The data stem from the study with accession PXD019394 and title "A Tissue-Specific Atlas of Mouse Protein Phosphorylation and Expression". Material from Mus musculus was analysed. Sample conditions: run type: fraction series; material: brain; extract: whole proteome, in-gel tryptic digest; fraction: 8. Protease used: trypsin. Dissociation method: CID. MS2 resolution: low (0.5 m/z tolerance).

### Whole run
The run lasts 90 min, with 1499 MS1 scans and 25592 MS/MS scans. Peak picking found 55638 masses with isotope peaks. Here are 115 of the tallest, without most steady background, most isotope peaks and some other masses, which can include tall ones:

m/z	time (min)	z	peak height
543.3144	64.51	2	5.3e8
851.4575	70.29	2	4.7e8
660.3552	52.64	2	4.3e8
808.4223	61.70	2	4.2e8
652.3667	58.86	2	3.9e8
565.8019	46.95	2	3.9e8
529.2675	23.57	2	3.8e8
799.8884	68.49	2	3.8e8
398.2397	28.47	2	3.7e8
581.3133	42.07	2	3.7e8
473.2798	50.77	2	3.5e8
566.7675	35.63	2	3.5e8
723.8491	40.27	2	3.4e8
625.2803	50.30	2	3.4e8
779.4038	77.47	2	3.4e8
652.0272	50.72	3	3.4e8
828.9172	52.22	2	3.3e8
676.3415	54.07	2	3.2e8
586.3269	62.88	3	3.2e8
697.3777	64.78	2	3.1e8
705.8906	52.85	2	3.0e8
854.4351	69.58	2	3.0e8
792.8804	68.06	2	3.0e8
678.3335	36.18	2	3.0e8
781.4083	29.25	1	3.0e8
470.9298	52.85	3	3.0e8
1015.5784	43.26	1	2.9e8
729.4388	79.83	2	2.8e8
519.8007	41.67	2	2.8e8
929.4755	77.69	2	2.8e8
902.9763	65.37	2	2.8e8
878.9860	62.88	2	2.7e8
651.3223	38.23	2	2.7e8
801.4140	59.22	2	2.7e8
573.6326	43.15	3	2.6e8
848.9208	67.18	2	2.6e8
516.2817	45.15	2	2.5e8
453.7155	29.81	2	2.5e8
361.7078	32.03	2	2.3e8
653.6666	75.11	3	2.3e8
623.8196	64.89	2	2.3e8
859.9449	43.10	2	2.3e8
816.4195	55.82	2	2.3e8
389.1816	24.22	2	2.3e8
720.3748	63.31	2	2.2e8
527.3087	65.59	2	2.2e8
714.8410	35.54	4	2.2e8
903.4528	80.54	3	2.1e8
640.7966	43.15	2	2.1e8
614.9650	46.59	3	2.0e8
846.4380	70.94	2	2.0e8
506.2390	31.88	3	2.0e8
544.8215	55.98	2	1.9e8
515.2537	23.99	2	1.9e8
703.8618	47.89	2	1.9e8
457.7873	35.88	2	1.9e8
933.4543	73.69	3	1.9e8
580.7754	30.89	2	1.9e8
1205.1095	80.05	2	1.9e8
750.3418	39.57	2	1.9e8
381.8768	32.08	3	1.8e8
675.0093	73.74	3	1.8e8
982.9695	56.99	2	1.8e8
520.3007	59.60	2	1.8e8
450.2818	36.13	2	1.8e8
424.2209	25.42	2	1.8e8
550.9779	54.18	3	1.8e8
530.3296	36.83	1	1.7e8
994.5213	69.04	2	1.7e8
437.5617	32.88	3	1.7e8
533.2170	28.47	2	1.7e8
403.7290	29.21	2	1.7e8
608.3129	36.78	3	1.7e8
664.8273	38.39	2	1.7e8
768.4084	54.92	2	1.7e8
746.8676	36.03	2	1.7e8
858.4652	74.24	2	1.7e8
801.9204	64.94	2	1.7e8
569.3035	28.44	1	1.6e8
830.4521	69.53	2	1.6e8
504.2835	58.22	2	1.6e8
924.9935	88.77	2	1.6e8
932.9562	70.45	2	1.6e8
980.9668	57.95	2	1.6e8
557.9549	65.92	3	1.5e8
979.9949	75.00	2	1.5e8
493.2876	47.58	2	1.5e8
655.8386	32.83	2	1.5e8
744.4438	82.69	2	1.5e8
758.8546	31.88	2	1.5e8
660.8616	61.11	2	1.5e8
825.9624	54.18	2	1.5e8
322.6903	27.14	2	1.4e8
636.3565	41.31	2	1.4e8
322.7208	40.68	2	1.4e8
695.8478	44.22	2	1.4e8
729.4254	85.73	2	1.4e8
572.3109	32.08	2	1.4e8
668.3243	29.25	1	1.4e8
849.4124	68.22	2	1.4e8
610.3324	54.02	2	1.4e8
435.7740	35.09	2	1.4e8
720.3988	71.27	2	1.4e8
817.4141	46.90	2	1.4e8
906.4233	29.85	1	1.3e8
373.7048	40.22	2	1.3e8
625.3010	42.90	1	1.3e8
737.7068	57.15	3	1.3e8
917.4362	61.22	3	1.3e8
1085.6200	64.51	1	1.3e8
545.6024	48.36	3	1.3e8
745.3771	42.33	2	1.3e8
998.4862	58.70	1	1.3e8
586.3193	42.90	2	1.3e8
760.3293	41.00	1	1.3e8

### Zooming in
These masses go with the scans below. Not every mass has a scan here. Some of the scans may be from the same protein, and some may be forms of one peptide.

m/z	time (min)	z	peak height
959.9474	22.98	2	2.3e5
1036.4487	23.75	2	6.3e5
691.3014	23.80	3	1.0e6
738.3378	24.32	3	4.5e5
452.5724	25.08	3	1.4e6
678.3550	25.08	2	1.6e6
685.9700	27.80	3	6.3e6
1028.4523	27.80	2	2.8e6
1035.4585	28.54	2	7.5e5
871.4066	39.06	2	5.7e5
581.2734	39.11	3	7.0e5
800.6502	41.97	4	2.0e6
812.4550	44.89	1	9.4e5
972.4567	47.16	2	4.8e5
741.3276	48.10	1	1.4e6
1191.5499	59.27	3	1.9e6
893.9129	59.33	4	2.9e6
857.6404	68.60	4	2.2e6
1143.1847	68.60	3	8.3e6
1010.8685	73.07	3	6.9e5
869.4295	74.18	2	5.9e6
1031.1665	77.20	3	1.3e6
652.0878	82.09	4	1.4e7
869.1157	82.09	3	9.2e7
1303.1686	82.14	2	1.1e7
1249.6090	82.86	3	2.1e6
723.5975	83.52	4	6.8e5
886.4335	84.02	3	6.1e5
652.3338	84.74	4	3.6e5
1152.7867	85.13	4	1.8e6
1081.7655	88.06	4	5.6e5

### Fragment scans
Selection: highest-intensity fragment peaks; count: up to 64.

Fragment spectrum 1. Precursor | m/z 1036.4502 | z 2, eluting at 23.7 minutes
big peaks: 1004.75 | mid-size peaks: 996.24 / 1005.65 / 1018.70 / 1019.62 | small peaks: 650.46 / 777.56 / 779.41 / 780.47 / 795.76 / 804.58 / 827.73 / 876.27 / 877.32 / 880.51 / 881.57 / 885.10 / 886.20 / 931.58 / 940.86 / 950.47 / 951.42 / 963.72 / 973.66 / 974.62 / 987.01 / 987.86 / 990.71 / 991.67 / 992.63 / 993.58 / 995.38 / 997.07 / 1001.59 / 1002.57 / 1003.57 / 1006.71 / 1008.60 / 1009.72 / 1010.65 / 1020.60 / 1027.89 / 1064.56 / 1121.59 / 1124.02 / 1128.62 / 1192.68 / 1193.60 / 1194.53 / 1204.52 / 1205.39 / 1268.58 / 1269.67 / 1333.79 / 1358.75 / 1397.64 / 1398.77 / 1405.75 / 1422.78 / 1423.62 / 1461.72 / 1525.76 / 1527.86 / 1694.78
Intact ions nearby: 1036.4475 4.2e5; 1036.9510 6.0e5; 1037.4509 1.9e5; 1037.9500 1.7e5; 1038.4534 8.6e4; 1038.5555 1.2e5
Best match: SSEDKQEM(ox)LQTEGSQC(cam)AK
Confidence in the match: confident, 99%
From: V-type proton ATPase subunit H (Atp6v1h, Q8BVE3)
Interpreted peaks:
- 880.51: y8
- 827.73: y14 2+
- 650.46: y6
- 779.41: y7
- 1121.59: y10
- 885.10: y15 2+
- 1008.60: y9
- 1192.68: b10
- 881.57: y8 isotope
- 1009.72: y9 isotope
- 1422.78: b12
- 1694.78: b15
- 1397.64: y12
- 1405.75: b12-NH3
- 951.42: b8
- 804.58: b7
- 1461.72: b13-H2O
- 1525.76: y13
- 1423.62: b12 isotope
- 1064.56: b9
- 1193.60: b10 isotope
- 780.47: y7 isotope

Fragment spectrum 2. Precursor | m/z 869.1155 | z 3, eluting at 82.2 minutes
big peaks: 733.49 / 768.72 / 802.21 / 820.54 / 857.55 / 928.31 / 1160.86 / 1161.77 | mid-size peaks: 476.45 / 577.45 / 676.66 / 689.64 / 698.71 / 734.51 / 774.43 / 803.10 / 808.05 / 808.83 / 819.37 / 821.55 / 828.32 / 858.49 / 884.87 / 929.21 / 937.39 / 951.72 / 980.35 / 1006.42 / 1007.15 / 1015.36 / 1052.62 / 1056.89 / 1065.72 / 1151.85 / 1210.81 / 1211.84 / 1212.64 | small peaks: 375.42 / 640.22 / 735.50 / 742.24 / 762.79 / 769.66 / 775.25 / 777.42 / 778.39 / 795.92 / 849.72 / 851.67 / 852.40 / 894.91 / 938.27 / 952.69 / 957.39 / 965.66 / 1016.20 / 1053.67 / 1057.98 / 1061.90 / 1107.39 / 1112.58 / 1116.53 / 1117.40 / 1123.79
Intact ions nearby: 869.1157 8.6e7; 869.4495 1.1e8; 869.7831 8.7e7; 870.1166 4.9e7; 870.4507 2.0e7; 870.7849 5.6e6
Best match: LATPTYGDLNHLVSATMSGVTTSLR
Confidence in the match: confident, 99%
From: Tubulin beta-3 chain (Tubb3, Q9ERD7)
Interpreted peaks:
- 1160.86: y22 2+
- 820.54: y8
- 733.49: y7
- 928.31: b18-H2O 2+
- 1210.81: y12
- 774.43: y22 3+
- 689.64: b13-H2O 2+
- 577.45: y5
- 808.05: y23 3+
- 1015.36: b20 2+
- 819.37: b8
- 676.66: y6
- 821.55: y8 isotope
- 951.72: y9 or y18 2+
- 734.51: y7 isotope
- 1056.89: b21-H2O 2+
- 476.45: y4
- 980.35: y19 2+
- 1052.62: y10
- 937.39: b18 2+
- 1065.72: b21 2+
- 698.71: b13 2+
- 828.32: b16 2+
- 1053.67: y10 isotope
- 1107.39: b22-H2O 2+
- 742.24: b14 2+
- 1116.53: b22 2+
- 1061.90: y20 2+
- 1123.79: y11
- 965.66: b19 2+
- 777.42: b15 2+
- 375.42: y3

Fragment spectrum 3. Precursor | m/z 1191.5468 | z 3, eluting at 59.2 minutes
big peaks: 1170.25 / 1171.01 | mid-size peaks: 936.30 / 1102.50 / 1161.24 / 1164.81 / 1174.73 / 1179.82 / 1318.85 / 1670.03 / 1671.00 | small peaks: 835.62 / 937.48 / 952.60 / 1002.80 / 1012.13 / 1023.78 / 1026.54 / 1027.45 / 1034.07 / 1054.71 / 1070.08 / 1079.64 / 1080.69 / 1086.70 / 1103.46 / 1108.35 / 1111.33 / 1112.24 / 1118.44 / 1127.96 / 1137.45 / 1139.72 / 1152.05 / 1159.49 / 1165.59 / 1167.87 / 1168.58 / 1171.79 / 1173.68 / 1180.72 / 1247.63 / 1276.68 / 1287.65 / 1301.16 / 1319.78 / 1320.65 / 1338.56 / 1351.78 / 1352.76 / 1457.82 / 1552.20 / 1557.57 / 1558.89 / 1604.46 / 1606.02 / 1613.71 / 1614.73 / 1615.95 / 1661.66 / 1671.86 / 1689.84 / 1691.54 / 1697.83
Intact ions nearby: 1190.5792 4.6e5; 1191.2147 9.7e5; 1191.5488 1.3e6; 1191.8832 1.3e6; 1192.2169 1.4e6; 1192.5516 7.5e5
Best match: KEC(cam)EN(deam)C(cam)DC(cam)LQGFQLTHSLGGGTGSGM(ox)GTLLISK
Confidence in the match: doubtful, 30%
Runners-up: KEC(cam)ENC(cam)DC(cam)LQ(deam)GFQLTHSLGGGTGSGM(ox)GTLLISK, doubtful, 30%; KEC(cam)ENC(cam)DC(cam)LQGFQ(deam)LTHSLGGGTGSGM(ox)GTLLISK, doubtful, 20%
From: Tubulin beta-3 chain (Tubb3, Q9ERD7), if the peptide is right
Interpreted peaks (best match):
- 1318.85: y26 2+
- 1102.50: b18-H2O 2+
- 1352.76: y15 isotope
- 1351.78: y15
- 1111.33: b18 2+
- 1613.71: b30 2+
- 1118.44: y23 2+
- 1159.49: b20-H2O 2+
- 1168.58: b20 2+
- 1079.64: y11
- 1247.63: b22 2+
- 1338.56: b10

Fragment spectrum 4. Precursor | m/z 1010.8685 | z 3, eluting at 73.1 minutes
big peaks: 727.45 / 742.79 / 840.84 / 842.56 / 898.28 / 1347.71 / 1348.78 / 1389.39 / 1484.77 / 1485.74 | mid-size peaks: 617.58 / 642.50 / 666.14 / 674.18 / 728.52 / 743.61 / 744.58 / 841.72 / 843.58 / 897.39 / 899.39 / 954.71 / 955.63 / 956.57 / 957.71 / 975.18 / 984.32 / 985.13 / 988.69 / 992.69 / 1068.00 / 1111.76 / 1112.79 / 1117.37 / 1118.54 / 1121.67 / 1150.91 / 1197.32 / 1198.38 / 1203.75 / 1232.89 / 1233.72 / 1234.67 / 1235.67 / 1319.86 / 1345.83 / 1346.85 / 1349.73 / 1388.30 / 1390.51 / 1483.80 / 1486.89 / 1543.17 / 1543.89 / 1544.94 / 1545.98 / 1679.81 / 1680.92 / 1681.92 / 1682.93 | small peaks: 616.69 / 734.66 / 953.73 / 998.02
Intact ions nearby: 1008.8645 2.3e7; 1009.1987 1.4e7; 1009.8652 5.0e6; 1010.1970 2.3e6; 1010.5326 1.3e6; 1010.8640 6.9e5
Best match: MPKPINVRVTTMDAELEFAIRPNTTGK picked at isotope +1
Confidence in the match: doubtful, 35%
Runners-up: MPKPIN(deam)VRVTTMDAELEFAIRPNTTGK, doubtful, 25%; MPKPINVRVTTMDAELEFAIRPN(deam)TTGK, doubtful, 10%
From: FERM domain-containing protein (Rdx, Q3UJJ8), if the peptide is right
Interpreted peaks (best match):
- 742.79: b13 2+
- 842.56: b15 2+
- 1233.72: y11
- 897.39: y16 2+
- 1234.67: y11 isotope
- 1483.80: b13
- 1346.85: y12
- 957.71: y9
- 954.71: b17-H2O 2+
- 617.58: y11 2+ or y6
- 674.18: y12 2+
- 998.02: y18 2+

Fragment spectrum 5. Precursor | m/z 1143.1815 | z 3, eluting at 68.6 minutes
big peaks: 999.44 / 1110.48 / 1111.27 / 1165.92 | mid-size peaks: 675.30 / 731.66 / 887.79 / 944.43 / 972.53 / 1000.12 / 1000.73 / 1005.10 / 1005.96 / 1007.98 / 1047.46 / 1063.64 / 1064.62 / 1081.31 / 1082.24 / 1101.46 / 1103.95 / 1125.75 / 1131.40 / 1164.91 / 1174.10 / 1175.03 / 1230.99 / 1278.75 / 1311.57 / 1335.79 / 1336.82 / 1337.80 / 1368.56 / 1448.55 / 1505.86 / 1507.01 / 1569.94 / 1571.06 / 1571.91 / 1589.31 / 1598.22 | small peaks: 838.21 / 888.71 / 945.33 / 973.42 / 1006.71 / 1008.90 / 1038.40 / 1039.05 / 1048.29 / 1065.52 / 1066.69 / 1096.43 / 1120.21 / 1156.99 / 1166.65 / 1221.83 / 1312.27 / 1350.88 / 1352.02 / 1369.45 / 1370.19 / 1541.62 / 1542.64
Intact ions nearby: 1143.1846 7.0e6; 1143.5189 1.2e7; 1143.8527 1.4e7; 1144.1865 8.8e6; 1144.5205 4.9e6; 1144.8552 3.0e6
Best match: EC(cam)ENC(cam)DC(cam)LQGFQLTHSLGGGTGSGMGTLLISK
Confidence in the match: confident, 99%
From: Tubulin beta-3 chain (Tubb3, Q9ERD7)
Interpreted peaks:
- 1110.48: y23 2+
- 1368.56: y27 2+
- 1230.99: y25 2+
- 1335.79: y15
- 944.43: y20 2+
- 1336.82: y15 isotope
- 1278.75: y14
- 887.79: y19 2+
- 1063.64: y11
- 1081.31: b8
- 1569.94: y30 2+
- 1174.10: y24 2+ or b21-H2O 2+
- 1103.95: b19 2+
- 675.30: b5-H2O
- 1007.98: y21 2+
- 731.66: y7
- 1064.62: y11 isotope
- 1082.24: b8 isotope
- 1541.62: b12
- 1542.64: b12 isotope
- 1221.83: y13 or y25-H2O 2+

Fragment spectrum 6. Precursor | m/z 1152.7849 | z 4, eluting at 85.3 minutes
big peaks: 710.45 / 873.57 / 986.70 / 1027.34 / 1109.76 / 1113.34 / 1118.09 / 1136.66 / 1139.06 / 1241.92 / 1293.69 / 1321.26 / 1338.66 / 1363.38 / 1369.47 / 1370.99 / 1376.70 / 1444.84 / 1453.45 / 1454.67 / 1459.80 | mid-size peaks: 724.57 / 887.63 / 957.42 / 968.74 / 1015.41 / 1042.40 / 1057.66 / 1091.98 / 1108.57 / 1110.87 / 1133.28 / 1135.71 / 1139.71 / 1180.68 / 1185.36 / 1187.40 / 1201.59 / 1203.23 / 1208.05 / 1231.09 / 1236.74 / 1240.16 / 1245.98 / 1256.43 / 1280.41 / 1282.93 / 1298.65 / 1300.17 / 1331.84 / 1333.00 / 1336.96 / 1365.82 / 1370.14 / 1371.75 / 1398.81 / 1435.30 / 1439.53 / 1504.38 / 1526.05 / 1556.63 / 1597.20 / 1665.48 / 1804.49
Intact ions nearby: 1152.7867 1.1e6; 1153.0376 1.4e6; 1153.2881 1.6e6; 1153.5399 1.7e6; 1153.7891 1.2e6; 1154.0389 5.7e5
Best match: VSDTVVEPYNATLSIHQLVEN(deam)TDETYC(cam)IDNEALYDIC(cam)FR
Confidence in the match: doubtful, 25%
Runners-up: VSDTVVEPYNATLSIHQLVENTDETYC(cam)IDNEALYDIC(cam)FR picked at isotope +1, doubtful, 20%; VSDTVVEPYN(deam)ATLSIHQLVENTDETYC(cam)IDNEALYDIC(cam)FR, doubtful, 15%; VSDTVVEPYNATLSIHQLVENTDETYC(cam)IDN(deam)EALYDIC(cam)FR, doubtful, 10%
From: Tubulin beta-3 chain (Tubb3, Q9ERD7), if the peptide is right
Interpreted peaks (best match):
- 710.45: y5
- 873.57: y6
- 986.70: y7
- 1321.26: y21 2+
- 1336.96: y33 3+
- 1057.66: y8

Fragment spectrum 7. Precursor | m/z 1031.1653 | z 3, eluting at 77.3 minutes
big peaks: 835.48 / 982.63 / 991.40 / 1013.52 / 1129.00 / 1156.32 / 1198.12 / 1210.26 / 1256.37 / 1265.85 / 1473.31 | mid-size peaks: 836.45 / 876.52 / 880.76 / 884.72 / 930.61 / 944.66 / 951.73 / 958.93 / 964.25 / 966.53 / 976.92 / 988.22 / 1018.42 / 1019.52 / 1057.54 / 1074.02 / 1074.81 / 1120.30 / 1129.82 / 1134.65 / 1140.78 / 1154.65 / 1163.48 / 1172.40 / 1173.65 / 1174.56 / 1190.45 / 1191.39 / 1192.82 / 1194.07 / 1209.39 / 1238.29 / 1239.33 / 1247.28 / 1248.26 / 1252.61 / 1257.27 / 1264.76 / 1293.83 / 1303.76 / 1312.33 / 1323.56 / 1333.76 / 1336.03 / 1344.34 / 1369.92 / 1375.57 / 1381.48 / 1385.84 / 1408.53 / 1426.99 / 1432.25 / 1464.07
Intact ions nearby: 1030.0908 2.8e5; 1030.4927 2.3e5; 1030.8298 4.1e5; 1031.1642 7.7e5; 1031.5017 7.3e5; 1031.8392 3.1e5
Best match: EIVQQLIDEYHAATR(cit)PDYISWGTQEQ
Confidence in the match: doubtful, 35%
Runners-up: EIVQQ(deam)LIDEYHAATRPDYISWGTQEQ, doubtful, 25%; EIVQ(deam)QLIDEYHAATRPDYISWGTQEQ, doubtful, 25%
From: Tubulin gamma-1 chain (Tubg1, P83887), if the peptide is right
Interpreted peaks (best match):
- 1129.00: b19 2+
- 1265.85: b21 2+
- 1473.31: b25 2+
- 991.40: b17 2+
- 835.48: y7
- 1408.53: b24 2+
- 1134.65: y19 2+
- 1323.56: y11
- 1375.57: y23 2+
- 836.45: y7 isotope

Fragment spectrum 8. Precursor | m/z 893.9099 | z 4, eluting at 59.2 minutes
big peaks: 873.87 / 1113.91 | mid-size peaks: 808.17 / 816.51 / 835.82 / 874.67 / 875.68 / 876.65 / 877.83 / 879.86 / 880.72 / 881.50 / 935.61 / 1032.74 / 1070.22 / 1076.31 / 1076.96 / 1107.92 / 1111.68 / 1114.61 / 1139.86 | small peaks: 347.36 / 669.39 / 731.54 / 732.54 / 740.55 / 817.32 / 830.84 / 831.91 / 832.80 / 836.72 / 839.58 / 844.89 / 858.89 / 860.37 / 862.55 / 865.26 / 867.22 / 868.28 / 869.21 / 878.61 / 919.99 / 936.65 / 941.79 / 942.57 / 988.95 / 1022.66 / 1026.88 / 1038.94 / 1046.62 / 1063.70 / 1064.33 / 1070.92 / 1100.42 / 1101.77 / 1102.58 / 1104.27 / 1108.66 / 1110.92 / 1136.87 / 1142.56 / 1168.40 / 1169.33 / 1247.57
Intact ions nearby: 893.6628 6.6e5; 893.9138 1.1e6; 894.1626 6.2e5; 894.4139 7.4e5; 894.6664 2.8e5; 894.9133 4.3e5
Best match: KEC(cam)ENC(cam)DC(cam)LQGFQ(deam)LTHSLGGGTGSGM(ox)GTLLISK
Confidence in the match: doubtful, 35%
Runners-up: KEC(cam)EN(deam)C(cam)DC(cam)LQGFQLTHSLGGGTGSGM(ox)GTLLISK, doubtful, 30%; KEC(cam)ENC(cam)DC(cam)LQ(deam)GFQLTHSLGGGTGSGM(ox)GTLLISK, doubtful, 25%; KEC(cam)ENC(cam)DC(cam)LQGFQLTHSLGGGTGSGM(ox)GTLLISK picked at isotope +1, doubtful, 5%
From: Tubulin beta-3 chain (Tubb3, Q9ERD7)
Interpreted peaks (best match):
- 1113.91: b31 3+
- 1076.31: b30 3+
- 935.61: y9
- 1111.68: b18 2+
- 1139.86: b19 2+
- 1247.57: b22 2+
- 1168.40: b20 2+
- 1022.66: y10
- 844.89: y18 2+
- 669.39: b10 2+
- 860.37: y8-H2O
- 936.65: y9 isotope
- 731.54: y7
- 347.36: y3

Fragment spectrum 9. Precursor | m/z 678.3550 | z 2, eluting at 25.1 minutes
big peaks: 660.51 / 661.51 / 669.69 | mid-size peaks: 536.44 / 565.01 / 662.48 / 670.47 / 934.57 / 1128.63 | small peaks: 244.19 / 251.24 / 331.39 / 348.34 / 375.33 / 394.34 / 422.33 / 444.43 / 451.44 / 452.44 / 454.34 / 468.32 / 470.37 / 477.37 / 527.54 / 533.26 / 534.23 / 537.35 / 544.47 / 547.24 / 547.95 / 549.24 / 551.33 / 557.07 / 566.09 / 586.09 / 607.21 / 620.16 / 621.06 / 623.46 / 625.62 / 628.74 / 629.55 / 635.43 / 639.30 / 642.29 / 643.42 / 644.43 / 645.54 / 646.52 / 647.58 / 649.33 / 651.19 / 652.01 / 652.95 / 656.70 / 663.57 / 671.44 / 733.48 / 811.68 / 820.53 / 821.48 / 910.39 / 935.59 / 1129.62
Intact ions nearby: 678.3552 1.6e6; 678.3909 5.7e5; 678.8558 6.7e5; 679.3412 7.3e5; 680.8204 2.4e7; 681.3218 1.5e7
Best match: VQGHNSSGTLSIR
Confidence in the match: confident, 99%
From: Astrotactin-1 (Astn1, Q61137)
Interpreted peaks:
- 669.69: precursor-H2O 2+
- 565.01: y11 2+
- 934.57: y9
- 536.44: b5 or y10 2+
- 1128.63: y11
- 820.53: y8
- 620.16: y12-H2O 2+
- 935.59: y9 isotope
- 1129.62: y11 isotope
- 821.48: y8 isotope
- 646.52: y6
- 422.33: b4
- 470.37: y4-H2O
- 733.48: y7
- 623.46: b6
- 394.34: a4
- 375.33: y3

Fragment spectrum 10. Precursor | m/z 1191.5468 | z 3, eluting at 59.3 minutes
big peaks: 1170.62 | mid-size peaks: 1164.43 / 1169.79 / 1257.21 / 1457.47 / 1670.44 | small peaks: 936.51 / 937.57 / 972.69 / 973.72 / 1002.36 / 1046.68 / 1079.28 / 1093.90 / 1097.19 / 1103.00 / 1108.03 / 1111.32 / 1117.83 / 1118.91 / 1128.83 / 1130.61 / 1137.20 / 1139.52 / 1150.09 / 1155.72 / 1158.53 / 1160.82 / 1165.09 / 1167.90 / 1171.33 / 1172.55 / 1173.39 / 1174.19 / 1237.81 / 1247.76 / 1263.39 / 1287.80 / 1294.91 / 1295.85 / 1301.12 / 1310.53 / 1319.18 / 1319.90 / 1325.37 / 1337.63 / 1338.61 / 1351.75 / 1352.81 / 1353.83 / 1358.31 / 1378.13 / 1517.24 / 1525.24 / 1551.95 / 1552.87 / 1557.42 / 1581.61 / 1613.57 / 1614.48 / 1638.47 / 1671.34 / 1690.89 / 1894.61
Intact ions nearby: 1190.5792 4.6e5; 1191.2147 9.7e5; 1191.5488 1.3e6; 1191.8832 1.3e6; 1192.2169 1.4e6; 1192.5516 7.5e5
Best match: KEC(cam)ENC(cam)DC(cam)LQ(deam)GFQLTHSLGGGTGSGM(ox)GTLLISK
Confidence in the match: doubtful, 30%
Runners-up: KEC(cam)ENC(cam)DC(cam)LQGFQ(deam)LTHSLGGGTGSGM(ox)GTLLISK, doubtful, 20%; KEC(cam)ENC(cam)DC(cam)LQGFQLTHSLGGGTGSGM(ox)GTLLISK picked at isotope +1, doubtful, 20%; KEC(cam)EN(deam)C(cam)DC(cam)LQGFQLTHSLGGGTGSGM(ox)GTLLISK, doubtful, 15%
From: Tubulin beta-3 chain (Tubb3, Q9ERD7), if the peptide is right
Interpreted peaks (best match):
- 1670.44: b31 2+
- 1613.57: b30 2+
- 1111.32: b18 2+
- 1319.18: y26 2+
- 1247.76: b22 2+
- 936.51: b7
- 1351.75: y15
- 937.57: b7 isotope
- 1551.95: y17
- 1552.87: y17 isotope
- 1294.91: y14
- 1557.42: b29 2+
- 1237.81: y13

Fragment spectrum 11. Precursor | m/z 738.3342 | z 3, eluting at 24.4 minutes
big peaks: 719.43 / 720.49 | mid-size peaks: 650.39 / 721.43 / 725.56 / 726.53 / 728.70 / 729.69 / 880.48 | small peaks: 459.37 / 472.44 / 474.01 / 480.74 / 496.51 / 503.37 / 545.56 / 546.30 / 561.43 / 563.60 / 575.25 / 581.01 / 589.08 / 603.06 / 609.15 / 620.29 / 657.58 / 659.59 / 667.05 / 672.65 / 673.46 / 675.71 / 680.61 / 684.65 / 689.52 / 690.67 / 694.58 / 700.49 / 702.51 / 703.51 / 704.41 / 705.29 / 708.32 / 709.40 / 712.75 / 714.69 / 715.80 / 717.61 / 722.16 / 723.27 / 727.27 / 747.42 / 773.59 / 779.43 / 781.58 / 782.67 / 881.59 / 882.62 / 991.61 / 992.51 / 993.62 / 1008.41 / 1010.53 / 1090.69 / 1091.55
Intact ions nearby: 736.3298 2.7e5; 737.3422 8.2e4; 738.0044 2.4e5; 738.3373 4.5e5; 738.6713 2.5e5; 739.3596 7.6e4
Best match: RSSEDKQEMLQTEGSQC(cam)AK picked at isotope +1
Confidence in the match: leaning, 75%
From: V-type proton ATPase subunit H (Atp6v1h, Q8BVE3), if the peptide is right
Interpreted peaks:
- 880.48: y8
- 650.39: y6
- 703.51: b6
- 603.06: b10 2+
- 881.59: y8 isotope
- 575.25: b5 or y5-H2O
- 779.43: y7
- 546.30: b9 2+
- 1008.41: y9
- 717.61: b12 2+
- 1091.55: b9
- 667.05: b11 2+
- 561.43: y10 2+

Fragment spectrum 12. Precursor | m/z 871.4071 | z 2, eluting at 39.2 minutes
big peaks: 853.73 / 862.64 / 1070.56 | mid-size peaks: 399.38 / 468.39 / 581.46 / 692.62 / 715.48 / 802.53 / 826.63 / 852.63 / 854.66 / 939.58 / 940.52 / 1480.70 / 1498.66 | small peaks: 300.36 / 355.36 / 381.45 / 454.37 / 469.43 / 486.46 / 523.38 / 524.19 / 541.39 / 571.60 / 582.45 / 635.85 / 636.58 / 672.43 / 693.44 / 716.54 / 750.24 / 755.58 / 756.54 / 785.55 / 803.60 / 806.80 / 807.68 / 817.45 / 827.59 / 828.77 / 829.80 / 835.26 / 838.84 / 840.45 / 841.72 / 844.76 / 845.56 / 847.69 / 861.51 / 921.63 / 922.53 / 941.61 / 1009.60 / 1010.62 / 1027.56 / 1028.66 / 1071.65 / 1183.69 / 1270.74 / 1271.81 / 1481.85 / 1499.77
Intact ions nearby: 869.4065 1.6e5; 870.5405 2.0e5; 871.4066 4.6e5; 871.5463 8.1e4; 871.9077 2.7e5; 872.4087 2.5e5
Best match: ENDLSIMHSPSASEPK
Confidence in the match: confident, 99%
From: Astrotactin-1 (Astn1, Q61137)
Interpreted peaks:
- 862.64: precursor-H2O 2+
- 1070.56: y10
- 692.62: y13 2+
- 802.53: y8
- 939.58: y9
- 715.48: y7
- 1498.66: b14
- 1480.70: b14-H2O
- 1270.74: y12
- 1027.56: b9
- 1071.65: y10 isotope
- 1499.77: b14 isotope
- 922.53: b8-H2O or y9-NH3
- 1481.85: b14-H2O isotope
- 1009.60: b9-H2O
- 1183.69: y11
- 541.39: b5-H2O
- 355.36: y3-H2O
- 672.43: b6
- 1271.81: y12 isotope
- 716.54: y7 isotope
- 454.37: b4-H2O
- 921.63: y9-H2O
- 1028.66: b9 isotope
- 635.85: y12 2+

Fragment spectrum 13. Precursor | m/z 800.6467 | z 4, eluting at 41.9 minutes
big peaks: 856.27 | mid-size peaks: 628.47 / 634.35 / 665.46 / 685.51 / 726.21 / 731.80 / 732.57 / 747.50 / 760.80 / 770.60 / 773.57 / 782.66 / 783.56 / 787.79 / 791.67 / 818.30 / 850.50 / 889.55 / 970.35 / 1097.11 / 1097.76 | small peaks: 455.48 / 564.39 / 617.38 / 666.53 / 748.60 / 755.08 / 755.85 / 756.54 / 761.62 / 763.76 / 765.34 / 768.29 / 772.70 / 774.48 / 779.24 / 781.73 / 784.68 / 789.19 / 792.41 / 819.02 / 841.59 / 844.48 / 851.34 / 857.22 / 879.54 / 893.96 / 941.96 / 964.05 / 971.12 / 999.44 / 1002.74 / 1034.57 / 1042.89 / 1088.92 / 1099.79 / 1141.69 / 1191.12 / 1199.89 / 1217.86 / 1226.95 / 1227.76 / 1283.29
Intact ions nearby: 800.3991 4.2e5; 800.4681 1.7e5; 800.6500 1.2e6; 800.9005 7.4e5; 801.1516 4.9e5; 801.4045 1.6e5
Best match: YKDNIIATSPVDSNHQ(deam)QATLLSHTSSSQR
Confidence in the match: doubtful, 35%
Runners-up: YKDNIIATSPVDSNHQQ(deam)ATLLSHTSSSQR, doubtful, 35%; YKDNIIATSPVDSN(deam)HQQATLLSHTSSSQR, doubtful, 20%
From: Astrotactin-1 (Astn1, Q61137)
Interpreted peaks (best match):
- 856.27: y24 3+
- 1097.76: y20 2+
- 665.46: y6
- 634.35: b5
- 747.50: b6
- 889.55: y8
- 564.39: y5
- 999.44: y18 2+
- 666.53: y6 isotope
- 841.59: y15 2+
- 1002.74: y9
- 617.38: b5-NH3
- 941.96: y17 2+
- 1099.79: b20 2+
- 748.60: b6 isotope
- 1199.89: b22 2+
- 1042.89: b19 2+

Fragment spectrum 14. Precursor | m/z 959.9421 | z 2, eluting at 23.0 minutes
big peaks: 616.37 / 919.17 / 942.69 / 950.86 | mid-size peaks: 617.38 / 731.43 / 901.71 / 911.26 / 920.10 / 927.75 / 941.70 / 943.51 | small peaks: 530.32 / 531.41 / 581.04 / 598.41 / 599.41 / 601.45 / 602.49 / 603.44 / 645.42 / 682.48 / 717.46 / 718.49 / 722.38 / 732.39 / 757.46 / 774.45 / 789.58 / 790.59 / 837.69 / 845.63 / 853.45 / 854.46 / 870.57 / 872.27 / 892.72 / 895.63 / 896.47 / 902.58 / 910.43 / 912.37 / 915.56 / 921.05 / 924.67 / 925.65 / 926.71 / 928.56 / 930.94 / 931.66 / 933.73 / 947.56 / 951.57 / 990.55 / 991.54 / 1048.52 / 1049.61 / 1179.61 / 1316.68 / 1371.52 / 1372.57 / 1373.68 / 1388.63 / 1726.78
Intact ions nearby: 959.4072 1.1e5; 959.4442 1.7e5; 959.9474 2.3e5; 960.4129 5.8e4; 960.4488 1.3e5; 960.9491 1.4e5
Best match: QLVM(ox)NHMHHEDQQVR picked at isotope +1
Confidence in the match: fairly confident, 95%
From: V-type proton ATPase subunit H (Atp6v1h, Q8BVE3)
Interpreted peaks:
- 950.86: precursor-H2O 2+
- 911.26: y7
- 530.32: y4
- 1371.52: b11-NH3
- 1372.57: b11-NH3 isotope
- 602.49: b5
- 1048.52: y8
- 912.37: y7 isotope
- 645.42: y5
- 1049.61: y8 isotope
- 789.58: y12 2+
- 990.55: b8-NH3
- 531.41: y4 isotope
- 774.45: y6
- 853.45: b7-NH3
- 1179.61: y9
- 1726.78: b14-NH3
- 1388.63: b11
- 722.38: b6-NH3
- 991.54: b8-NH3 isotope

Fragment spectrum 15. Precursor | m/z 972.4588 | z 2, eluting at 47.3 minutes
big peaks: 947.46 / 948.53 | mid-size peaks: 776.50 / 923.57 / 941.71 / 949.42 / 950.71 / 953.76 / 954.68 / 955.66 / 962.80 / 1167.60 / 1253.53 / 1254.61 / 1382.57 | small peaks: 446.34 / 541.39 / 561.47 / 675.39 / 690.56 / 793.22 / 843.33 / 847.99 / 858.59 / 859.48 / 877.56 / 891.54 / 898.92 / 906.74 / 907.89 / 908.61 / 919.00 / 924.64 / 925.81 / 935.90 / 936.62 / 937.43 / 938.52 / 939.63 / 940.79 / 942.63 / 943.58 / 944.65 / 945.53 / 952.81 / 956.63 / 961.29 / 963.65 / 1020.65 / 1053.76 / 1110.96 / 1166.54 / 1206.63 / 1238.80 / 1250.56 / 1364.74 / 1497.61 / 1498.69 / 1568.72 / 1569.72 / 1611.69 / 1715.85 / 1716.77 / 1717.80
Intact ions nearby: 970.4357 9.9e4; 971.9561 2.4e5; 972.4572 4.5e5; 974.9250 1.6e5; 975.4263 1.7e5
Best match: KVFGEESNEFTNDLGEK picked at isotope +1
Confidence in the match: confident, 99%
From: Inositol polyphosphate 1-phosphatase (Inpp1, P49442)
Interpreted peaks:
- 962.80: precursor-H2O 2+
- 776.50: y7
- 1253.53: y11
- 923.57: y8
- 1167.60: b10
- 1382.57: y12 or b12
- 1254.61: y11 isotope
- 924.64: y8 isotope
- 1715.85: y15
- 446.34: y4
- 1497.61: b13
- 561.47: y5 or b5
- 858.59: y15 2+
- 675.39: y6
- 1250.56: b11-H2O
- 1020.65: b9
- 907.89: y16 2+
- 1569.72: y14 isotope
- 690.56: b6
- 1166.54: y10
- 1716.77: y15 isotope
- 1568.72: y14
- 891.54: b8

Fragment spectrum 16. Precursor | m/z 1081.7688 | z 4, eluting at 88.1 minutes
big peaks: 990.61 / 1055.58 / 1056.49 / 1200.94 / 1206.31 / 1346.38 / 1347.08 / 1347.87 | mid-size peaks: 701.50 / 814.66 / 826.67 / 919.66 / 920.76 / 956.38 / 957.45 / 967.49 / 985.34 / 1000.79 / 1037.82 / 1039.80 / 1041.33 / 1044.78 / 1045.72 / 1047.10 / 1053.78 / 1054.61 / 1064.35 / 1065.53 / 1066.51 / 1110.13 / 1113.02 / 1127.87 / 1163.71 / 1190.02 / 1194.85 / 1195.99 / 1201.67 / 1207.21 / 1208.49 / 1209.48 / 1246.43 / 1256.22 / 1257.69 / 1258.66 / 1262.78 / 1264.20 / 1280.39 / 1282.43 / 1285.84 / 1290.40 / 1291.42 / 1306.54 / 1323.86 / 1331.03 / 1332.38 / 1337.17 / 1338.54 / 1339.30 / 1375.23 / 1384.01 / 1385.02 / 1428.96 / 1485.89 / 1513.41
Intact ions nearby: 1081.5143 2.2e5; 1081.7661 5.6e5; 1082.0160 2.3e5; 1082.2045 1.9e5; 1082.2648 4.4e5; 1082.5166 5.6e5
Best match: RLDQEPWEPGGQEEEEAEDGEPAPAYLGQATELITQALR picked at isotope +1
Confidence in the match: leaning, 75%
From: Sorting nexin-15 (Snx15, Q91WE1), if the peptide is right
Interpreted peaks:
- 1206.31: b21 2+
- 1055.58: b18 2+
- 1054.61: b8
- 1208.49: b10
- 1338.54: b24 2+
- 1290.40: b23 2+
- 1209.48: b10 isotope
- 1113.02: b19 2+
- 1044.78: y9
- 701.50: y6
- 826.67: b14 2+
- 814.66: y7
- 1045.72: y9 isotope

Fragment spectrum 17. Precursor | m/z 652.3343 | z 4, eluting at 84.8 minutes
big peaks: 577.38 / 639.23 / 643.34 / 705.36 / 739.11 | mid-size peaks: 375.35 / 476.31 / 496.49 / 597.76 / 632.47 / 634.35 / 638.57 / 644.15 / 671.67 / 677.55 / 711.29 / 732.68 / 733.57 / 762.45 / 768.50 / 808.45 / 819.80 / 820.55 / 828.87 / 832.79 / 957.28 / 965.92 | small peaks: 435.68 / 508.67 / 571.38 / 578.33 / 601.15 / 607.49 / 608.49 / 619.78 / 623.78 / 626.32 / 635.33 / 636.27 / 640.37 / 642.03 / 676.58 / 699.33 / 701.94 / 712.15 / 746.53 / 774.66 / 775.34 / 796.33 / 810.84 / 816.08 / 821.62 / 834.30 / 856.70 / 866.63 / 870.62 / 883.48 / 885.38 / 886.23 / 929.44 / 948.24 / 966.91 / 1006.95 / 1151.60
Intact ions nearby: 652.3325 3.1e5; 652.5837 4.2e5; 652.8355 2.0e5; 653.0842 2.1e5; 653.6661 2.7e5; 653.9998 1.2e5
Compared with scan 2, the neutral mass is about 0.98 Da heavier. Recurring here: that scan's y3, y4, y5, y6, y7, y8 and y23 3+.
Best match: LATPTYGDLN(deam)HLVSATMSGVTTSLR
Confidence in the match: leaning, 75%
From: Tubulin beta-3 chain (Tubb3, Q9ERD7), if the peptide is right
Interpreted peaks:
- 577.38: y5
- 476.31: y4
- 957.28: b19-H2O 2+
- 820.55: y8
- 733.57: y7
- 808.45: y23 3+
- 375.35: y3
- 578.33: y5 isotope
- 699.33: b13 2+
- 676.58: y6
- 821.62: y8 isotope

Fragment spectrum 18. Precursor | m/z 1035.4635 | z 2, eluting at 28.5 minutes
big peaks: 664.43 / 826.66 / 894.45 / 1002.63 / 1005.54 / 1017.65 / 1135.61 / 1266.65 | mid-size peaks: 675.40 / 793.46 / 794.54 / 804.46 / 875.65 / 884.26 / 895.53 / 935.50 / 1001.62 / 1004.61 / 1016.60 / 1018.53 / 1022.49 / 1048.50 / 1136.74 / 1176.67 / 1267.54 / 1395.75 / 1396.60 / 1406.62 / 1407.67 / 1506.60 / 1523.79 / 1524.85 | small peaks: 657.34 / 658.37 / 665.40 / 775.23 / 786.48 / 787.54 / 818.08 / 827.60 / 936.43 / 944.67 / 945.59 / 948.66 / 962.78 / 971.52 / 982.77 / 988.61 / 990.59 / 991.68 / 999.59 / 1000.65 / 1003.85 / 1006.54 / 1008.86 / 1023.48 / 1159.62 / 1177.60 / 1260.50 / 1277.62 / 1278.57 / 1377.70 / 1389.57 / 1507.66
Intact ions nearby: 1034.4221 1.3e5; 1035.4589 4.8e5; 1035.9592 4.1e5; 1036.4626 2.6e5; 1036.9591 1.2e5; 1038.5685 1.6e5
Best match: SSEDKQEMLQTEGSQC(pam)AK
Confidence in the match: leaning, 70%
From: V-type proton ATPase subunit H (Atp6v1h, Q8BVE3), if the peptide is right
Interpreted peaks:
- 894.45: y8
- 826.66: y14 2+
- 1266.65: y11
- 1135.61: y10
- 664.43: y6
- 884.26: y15 2+
- 1395.75: y12
- 1022.49: y9
- 1176.67: b10
- 1267.54: y11 isotope
- 895.53: y8 isotope
- 1396.60: y12 isotope
- 1523.79: y13
- 793.46: y7
- 1136.74: y10 isotope
- 935.50: b8
- 1406.62: b12
- 804.46: b7
- 675.40: b6
- 1407.67: b12 isotope
- 1524.85: y13 isotope
- 794.54: y7 isotope
- 1048.50: b9
- 948.66: y16 2+
- 1023.48: y9 isotope
- 665.40: y6 isotope
- 1277.62: b11
- 658.37: b6-NH3
- 657.34: b6-H2O
- 1377.70: y12-H2O
- 1159.62: b10-NH3
- 786.48: b7-H2O
- 936.43: b8 isotope
- 1177.60: b10 isotope

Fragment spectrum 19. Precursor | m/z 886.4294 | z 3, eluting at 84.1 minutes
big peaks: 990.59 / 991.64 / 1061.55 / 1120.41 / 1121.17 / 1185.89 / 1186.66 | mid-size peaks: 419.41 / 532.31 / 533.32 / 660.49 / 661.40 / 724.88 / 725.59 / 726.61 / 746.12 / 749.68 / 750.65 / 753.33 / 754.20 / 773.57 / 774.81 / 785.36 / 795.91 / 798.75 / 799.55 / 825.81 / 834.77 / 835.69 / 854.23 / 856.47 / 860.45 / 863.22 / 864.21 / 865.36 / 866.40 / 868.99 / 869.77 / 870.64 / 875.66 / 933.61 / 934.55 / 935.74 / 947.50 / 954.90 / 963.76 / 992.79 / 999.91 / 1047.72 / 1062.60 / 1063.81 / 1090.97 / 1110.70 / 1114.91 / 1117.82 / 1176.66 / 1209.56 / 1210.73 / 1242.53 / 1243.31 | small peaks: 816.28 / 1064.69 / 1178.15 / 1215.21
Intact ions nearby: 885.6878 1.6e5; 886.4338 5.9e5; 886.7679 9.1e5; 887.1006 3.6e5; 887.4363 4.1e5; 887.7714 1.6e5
Best match: TQLSSQSSQYVQC(cam)VAGC(cam)LQLMLR
Confidence in the match: confident, 99%
From: a variant or close relative of V-type proton ATPase subunit H (Atp6v1h, Q8BVE3)
Interpreted peaks:
- 1120.41: b20 2+
- 990.59: y8
- 1185.89: b21 2+
- 1061.55: y9
- 660.49: y5
- 532.31: y4
- 1063.81: b19 2+
- 1062.60: y9 isotope
- 863.22: b16 2+
- 834.77: b15 2+
- 1242.53: b22 2+
- 774.81: y13 2+
- 419.41: y3
- 661.40: y5 isotope
- 749.68: b13 2+
- 533.32: y4 isotope
- 963.76: y16 2+
- 773.57: y6
- 1110.70: b10
- 933.61: y7
- 999.91: b18 2+
- 947.50: b9
- 724.88: y12 2+
- 1209.56: b11
- 1114.91: y19 2+

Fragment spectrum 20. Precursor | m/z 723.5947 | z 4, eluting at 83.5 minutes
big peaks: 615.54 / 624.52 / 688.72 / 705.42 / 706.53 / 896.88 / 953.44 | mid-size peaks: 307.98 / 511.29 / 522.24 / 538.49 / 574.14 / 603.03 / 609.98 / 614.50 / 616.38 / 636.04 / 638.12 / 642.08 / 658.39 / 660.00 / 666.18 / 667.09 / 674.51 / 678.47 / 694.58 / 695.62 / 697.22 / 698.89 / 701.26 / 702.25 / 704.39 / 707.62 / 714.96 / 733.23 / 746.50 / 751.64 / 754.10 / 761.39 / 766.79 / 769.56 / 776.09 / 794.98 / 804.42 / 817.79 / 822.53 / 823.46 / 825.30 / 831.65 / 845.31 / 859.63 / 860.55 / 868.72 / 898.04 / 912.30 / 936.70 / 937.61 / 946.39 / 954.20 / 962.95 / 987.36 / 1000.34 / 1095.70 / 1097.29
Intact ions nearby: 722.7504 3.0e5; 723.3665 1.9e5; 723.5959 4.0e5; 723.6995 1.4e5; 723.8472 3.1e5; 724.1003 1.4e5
Best match: LDNLHSC(cam)FC(cam)ALQALIDSC(cam)ASPASLAR picked at isotope +1
Confidence in the match: leaning, 75%
Runners-up: LDNLHSC(cam)FC(cam)ALQ(deam)ALIDSC(cam)ASPASLAR, doubtful, 10%
From: Aspartyl aminopeptidase (Dnpep, Q9Z2W0)
Interpreted peaks (best match):
- 624.52: y12 2+
- 701.26: y7
- 609.98: b10 2+
- 614.50: y6
- 822.53: b14 2+
- 574.14: b9 2+
- 702.25: y7 isotope
- 987.36: b8
- 936.70: b16 2+
- 307.98: y6 2+
- 1095.70: b19 2+

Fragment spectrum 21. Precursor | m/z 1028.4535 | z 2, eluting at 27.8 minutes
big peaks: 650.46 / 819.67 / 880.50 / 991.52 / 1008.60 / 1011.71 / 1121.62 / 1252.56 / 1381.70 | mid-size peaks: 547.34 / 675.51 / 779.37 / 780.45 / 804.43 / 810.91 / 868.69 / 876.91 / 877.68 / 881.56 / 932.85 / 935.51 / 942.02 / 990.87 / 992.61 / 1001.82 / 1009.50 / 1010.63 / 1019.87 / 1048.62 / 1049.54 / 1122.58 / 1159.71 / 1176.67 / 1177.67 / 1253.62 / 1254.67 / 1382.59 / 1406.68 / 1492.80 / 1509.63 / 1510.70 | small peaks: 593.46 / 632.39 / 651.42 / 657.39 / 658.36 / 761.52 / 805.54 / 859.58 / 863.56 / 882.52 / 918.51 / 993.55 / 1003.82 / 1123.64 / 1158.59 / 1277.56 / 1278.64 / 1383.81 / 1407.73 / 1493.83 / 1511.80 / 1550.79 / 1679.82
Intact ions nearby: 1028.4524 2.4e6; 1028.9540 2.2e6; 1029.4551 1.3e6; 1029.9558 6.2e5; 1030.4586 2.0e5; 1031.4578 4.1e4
Relative to scan 1, this peptide measures about 15.99 Da lighter. The peaks in common include that scan's b7, y6, y7, y8, y9 and y10. Moved by the same mass: scan 1's b8 to 935.51, b9 to 1048.62, b10 to 1176.67, b12 to 1406.68, y12 to 1381.70.
Best match: SSEDKQEMLQTEGSQC(cam)AK
Confidence in the match: confident, 99%
From: V-type proton ATPase subunit H (Atp6v1h, Q8BVE3)
Interpreted peaks:
- 819.67: y14 2+
- 880.50: y8
- 1121.62: y10
- 1252.56: y11
- 1008.60: y9
- 1381.70: y12
- 650.46: y6
- 1382.59: y12 isotope
- 881.56: y8 isotope
- 1509.63: y13
- 1048.62: b9
- 935.51: b8
- 1009.50: y9 isotope
- 1510.70: y13 isotope
- 1406.68: b12
- 779.37: y7
- 1176.67: b10
- 804.43: b7
- 876.91: y15 2+
- 1253.62: y11 isotope
- 1122.58: y10 isotope
- 675.51: b6
- 1049.54: b9 isotope
- 1019.87: precursor-H2O 2+
- 1177.67: b10 isotope
- 547.34: b5
- 780.45: y7 isotope
- 1159.71: b10-NH3
- 1158.59: b10-H2O
- 651.42: y6 isotope
- 593.46: y5
- 657.39: b6-H2O
- 1550.79: b14
- 632.39: y6-H2O
- 1407.73: b12 isotope
- 1277.56: b11
- 1278.64: b11 isotope
- 918.51: b8-NH3
- 805.54: b7 isotope

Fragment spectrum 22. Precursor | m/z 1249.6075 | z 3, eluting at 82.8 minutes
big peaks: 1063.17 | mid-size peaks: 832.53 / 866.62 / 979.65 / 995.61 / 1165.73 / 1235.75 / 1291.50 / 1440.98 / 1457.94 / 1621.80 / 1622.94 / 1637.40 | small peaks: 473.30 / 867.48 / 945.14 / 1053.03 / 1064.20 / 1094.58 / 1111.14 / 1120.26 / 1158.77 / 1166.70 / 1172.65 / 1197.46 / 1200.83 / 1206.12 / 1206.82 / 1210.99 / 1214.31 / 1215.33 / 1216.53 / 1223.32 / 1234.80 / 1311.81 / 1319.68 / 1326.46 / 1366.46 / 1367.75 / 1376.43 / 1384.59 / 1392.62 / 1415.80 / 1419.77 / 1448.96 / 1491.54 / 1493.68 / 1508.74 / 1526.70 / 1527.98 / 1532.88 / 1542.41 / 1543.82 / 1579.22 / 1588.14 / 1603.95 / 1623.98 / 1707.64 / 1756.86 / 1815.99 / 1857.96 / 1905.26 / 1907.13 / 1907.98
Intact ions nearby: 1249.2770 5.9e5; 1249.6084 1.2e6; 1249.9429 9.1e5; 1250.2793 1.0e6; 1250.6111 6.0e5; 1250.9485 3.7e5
Best match: HLDSSAAAIIDAPMDIPGLNLSQQEYYPYVYYK picked at isotope +1
Confidence in the match: leaning, 75%
Runners-up: HLDSSAAAIIDAPMDIPGLN(deam)LSQQEYYPYVYYK, doubtful, 10%
From: V-type proton ATPase subunit C 1 (Atp6v1c1, Q9Z1G3)
Interpreted peaks (best match):
- 1063.17: y17 2+
- 1621.80: b16
- 1440.98: y24 2+
- 1291.50: y21 2+
- 1457.94: b27 2+
- 1622.94: b16 isotope
- 1165.73: b12
- 1637.40: b30 2+
- 832.53: y6
- 979.65: b10
- 995.61: y7
- 866.62: b9
- 1376.43: b26 2+
- 1448.96: b27-H2O 2+
- 1384.59: y23 2+
- 1234.80: a13
- 473.30: y3
- 1857.96: y14
- 1166.70: b12 isotope
- 1158.77: y8
- 945.14: b19 2+
- 867.48: b9 isotope
- 1508.74: b15
- 1543.82: y11
- 1526.70: y11-NH3
- 1588.14: b29 2+
- 1415.80: y10
- 1094.58: b11
- 1532.88: y26 2+

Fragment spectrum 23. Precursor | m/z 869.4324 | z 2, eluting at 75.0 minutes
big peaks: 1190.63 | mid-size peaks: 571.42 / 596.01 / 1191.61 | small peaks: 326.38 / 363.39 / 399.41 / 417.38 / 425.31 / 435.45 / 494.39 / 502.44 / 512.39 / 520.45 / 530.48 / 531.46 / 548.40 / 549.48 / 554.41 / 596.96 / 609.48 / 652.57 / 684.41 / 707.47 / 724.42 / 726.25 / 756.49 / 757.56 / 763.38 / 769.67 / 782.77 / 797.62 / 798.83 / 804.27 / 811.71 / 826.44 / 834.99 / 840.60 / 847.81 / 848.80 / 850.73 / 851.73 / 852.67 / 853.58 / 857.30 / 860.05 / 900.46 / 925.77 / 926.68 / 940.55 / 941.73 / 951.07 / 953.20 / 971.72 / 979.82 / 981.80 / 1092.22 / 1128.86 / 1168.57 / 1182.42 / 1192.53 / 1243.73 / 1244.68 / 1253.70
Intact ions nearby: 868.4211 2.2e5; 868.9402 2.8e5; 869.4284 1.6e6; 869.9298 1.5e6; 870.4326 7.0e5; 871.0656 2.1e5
Best match: unidentified

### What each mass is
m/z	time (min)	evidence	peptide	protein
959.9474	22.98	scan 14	QLVM(ox)NHMHHEDQQVR picked at isotope +1	Atp6v1h
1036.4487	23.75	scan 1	SSEDKQEM(ox)LQTEGSQC(cam)AK	Atp6v1h
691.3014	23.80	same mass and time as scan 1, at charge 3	SSEDKQEM(ox)LQTEGSQC(cam)AK	Atp6v1h
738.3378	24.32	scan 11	RSSEDKQEMLQTEGSQC(cam)AK picked at isotope +1 (uncertain)	Atp6v1h, if the peptide is right
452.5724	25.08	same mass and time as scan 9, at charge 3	VQGHNSSGTLSIR	Astn1
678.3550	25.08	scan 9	VQGHNSSGTLSIR	Astn1
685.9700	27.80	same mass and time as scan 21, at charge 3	SSEDKQEMLQTEGSQC(cam)AK	Atp6v1h
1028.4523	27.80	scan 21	SSEDKQEMLQTEGSQC(cam)AK	Atp6v1h
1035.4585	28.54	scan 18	SSEDKQEMLQTEGSQC(pam)AK (uncertain)	Atp6v1h, if the peptide is right
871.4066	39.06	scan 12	ENDLSIMHSPSASEPK	Astn1
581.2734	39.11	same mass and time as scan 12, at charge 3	ENDLSIMHSPSASEPK	Astn1
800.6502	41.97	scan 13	YKDNIIATSPVDSNHQ(deam)QATLLSHTSSSQR (site uncertain)	Astn1
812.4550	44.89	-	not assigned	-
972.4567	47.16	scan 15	KVFGEESNEFTNDLGEK picked at isotope +1	Inpp1
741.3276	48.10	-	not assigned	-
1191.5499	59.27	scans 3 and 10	KEC(cam)EN(deam)C(cam)DC(cam)LQGFQLTHSLGGGTGSGM(ox)GTLLISK (only a guess)	Tubb3, if the peptide is right
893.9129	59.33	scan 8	KEC(cam)ENC(cam)DC(cam)LQGFQ(deam)LTHSLGGGTGSGM(ox)GTLLISK (modification uncertain)	Tubb3
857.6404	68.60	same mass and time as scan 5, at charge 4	EC(cam)ENC(cam)DC(cam)LQGFQLTHSLGGGTGSGMGTLLISK	Tubb3
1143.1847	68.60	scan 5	EC(cam)ENC(cam)DC(cam)LQGFQLTHSLGGGTGSGMGTLLISK	Tubb3
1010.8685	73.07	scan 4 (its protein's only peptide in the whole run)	MPKPINVRVTTMDAELEFAIRPNTTGK picked at isotope +1 (only a guess)	Rdx, if the peptide is right (rests on one peptide)
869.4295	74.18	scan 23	not assigned	-
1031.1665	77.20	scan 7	EIVQQLIDEYHAATR(cit)PDYISWGTQEQ (only a guess)	Tubg1, if the peptide is right
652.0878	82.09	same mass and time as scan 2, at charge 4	LATPTYGDLNHLVSATMSGVTTSLR	Tubb3
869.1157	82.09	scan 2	LATPTYGDLNHLVSATMSGVTTSLR	Tubb3
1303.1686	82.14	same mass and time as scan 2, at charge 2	LATPTYGDLNHLVSATMSGVTTSLR	Tubb3
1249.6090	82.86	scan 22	HLDSSAAAIIDAPMDIPGLNLSQQEYYPYVYYK picked at isotope +1 (uncertain)	Atp6v1c1
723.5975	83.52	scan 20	LDNLHSC(cam)FC(cam)ALQALIDSC(cam)ASPASLAR picked at isotope +1 (uncertain)	Dnpep
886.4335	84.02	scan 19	TQLSSQSSQYVQC(cam)VAGC(cam)LQLMLR	a variant or close relative of Atp6v1h
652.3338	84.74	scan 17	LATPTYGDLN(deam)HLVSATMSGVTTSLR (uncertain)	Tubb3, if the peptide is right
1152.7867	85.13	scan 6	VSDTVVEPYNATLSIHQLVEN(deam)TDETYC(cam)IDNEALYDIC(cam)FR (only a guess)	Tubb3, if the peptide is right
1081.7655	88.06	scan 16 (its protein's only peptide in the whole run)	RLDQEPWEPGGQEEEEAEDGEPAPAYLGQATELITQALR picked at isotope +1 (uncertain)	Snx15, if the peptide is right (rests on one peptide)

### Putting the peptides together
- Scans 1, 14, 19 and 21: 3 peptides of V-type proton ATPase subunit H (Atp6v1h, Q8BVE3) or of its close relatives. Scans 11 and 18 may belong here too.
- Scans 2, 5 and 8: 3 peptides of Tubulin beta-3 chain (Tubb3, Q9ERD7). These scans cover residues 122-154 and 217-241 of its 450 residues. Scans 3, 6, 10 and 17 may belong here too.
- Scans 9, 12 and 13: 3 peptides of Astrotactin-1 (Astn1, Q61137). These scans cover residues 50-65, 222-234 and 301-329 of its 1302 residues.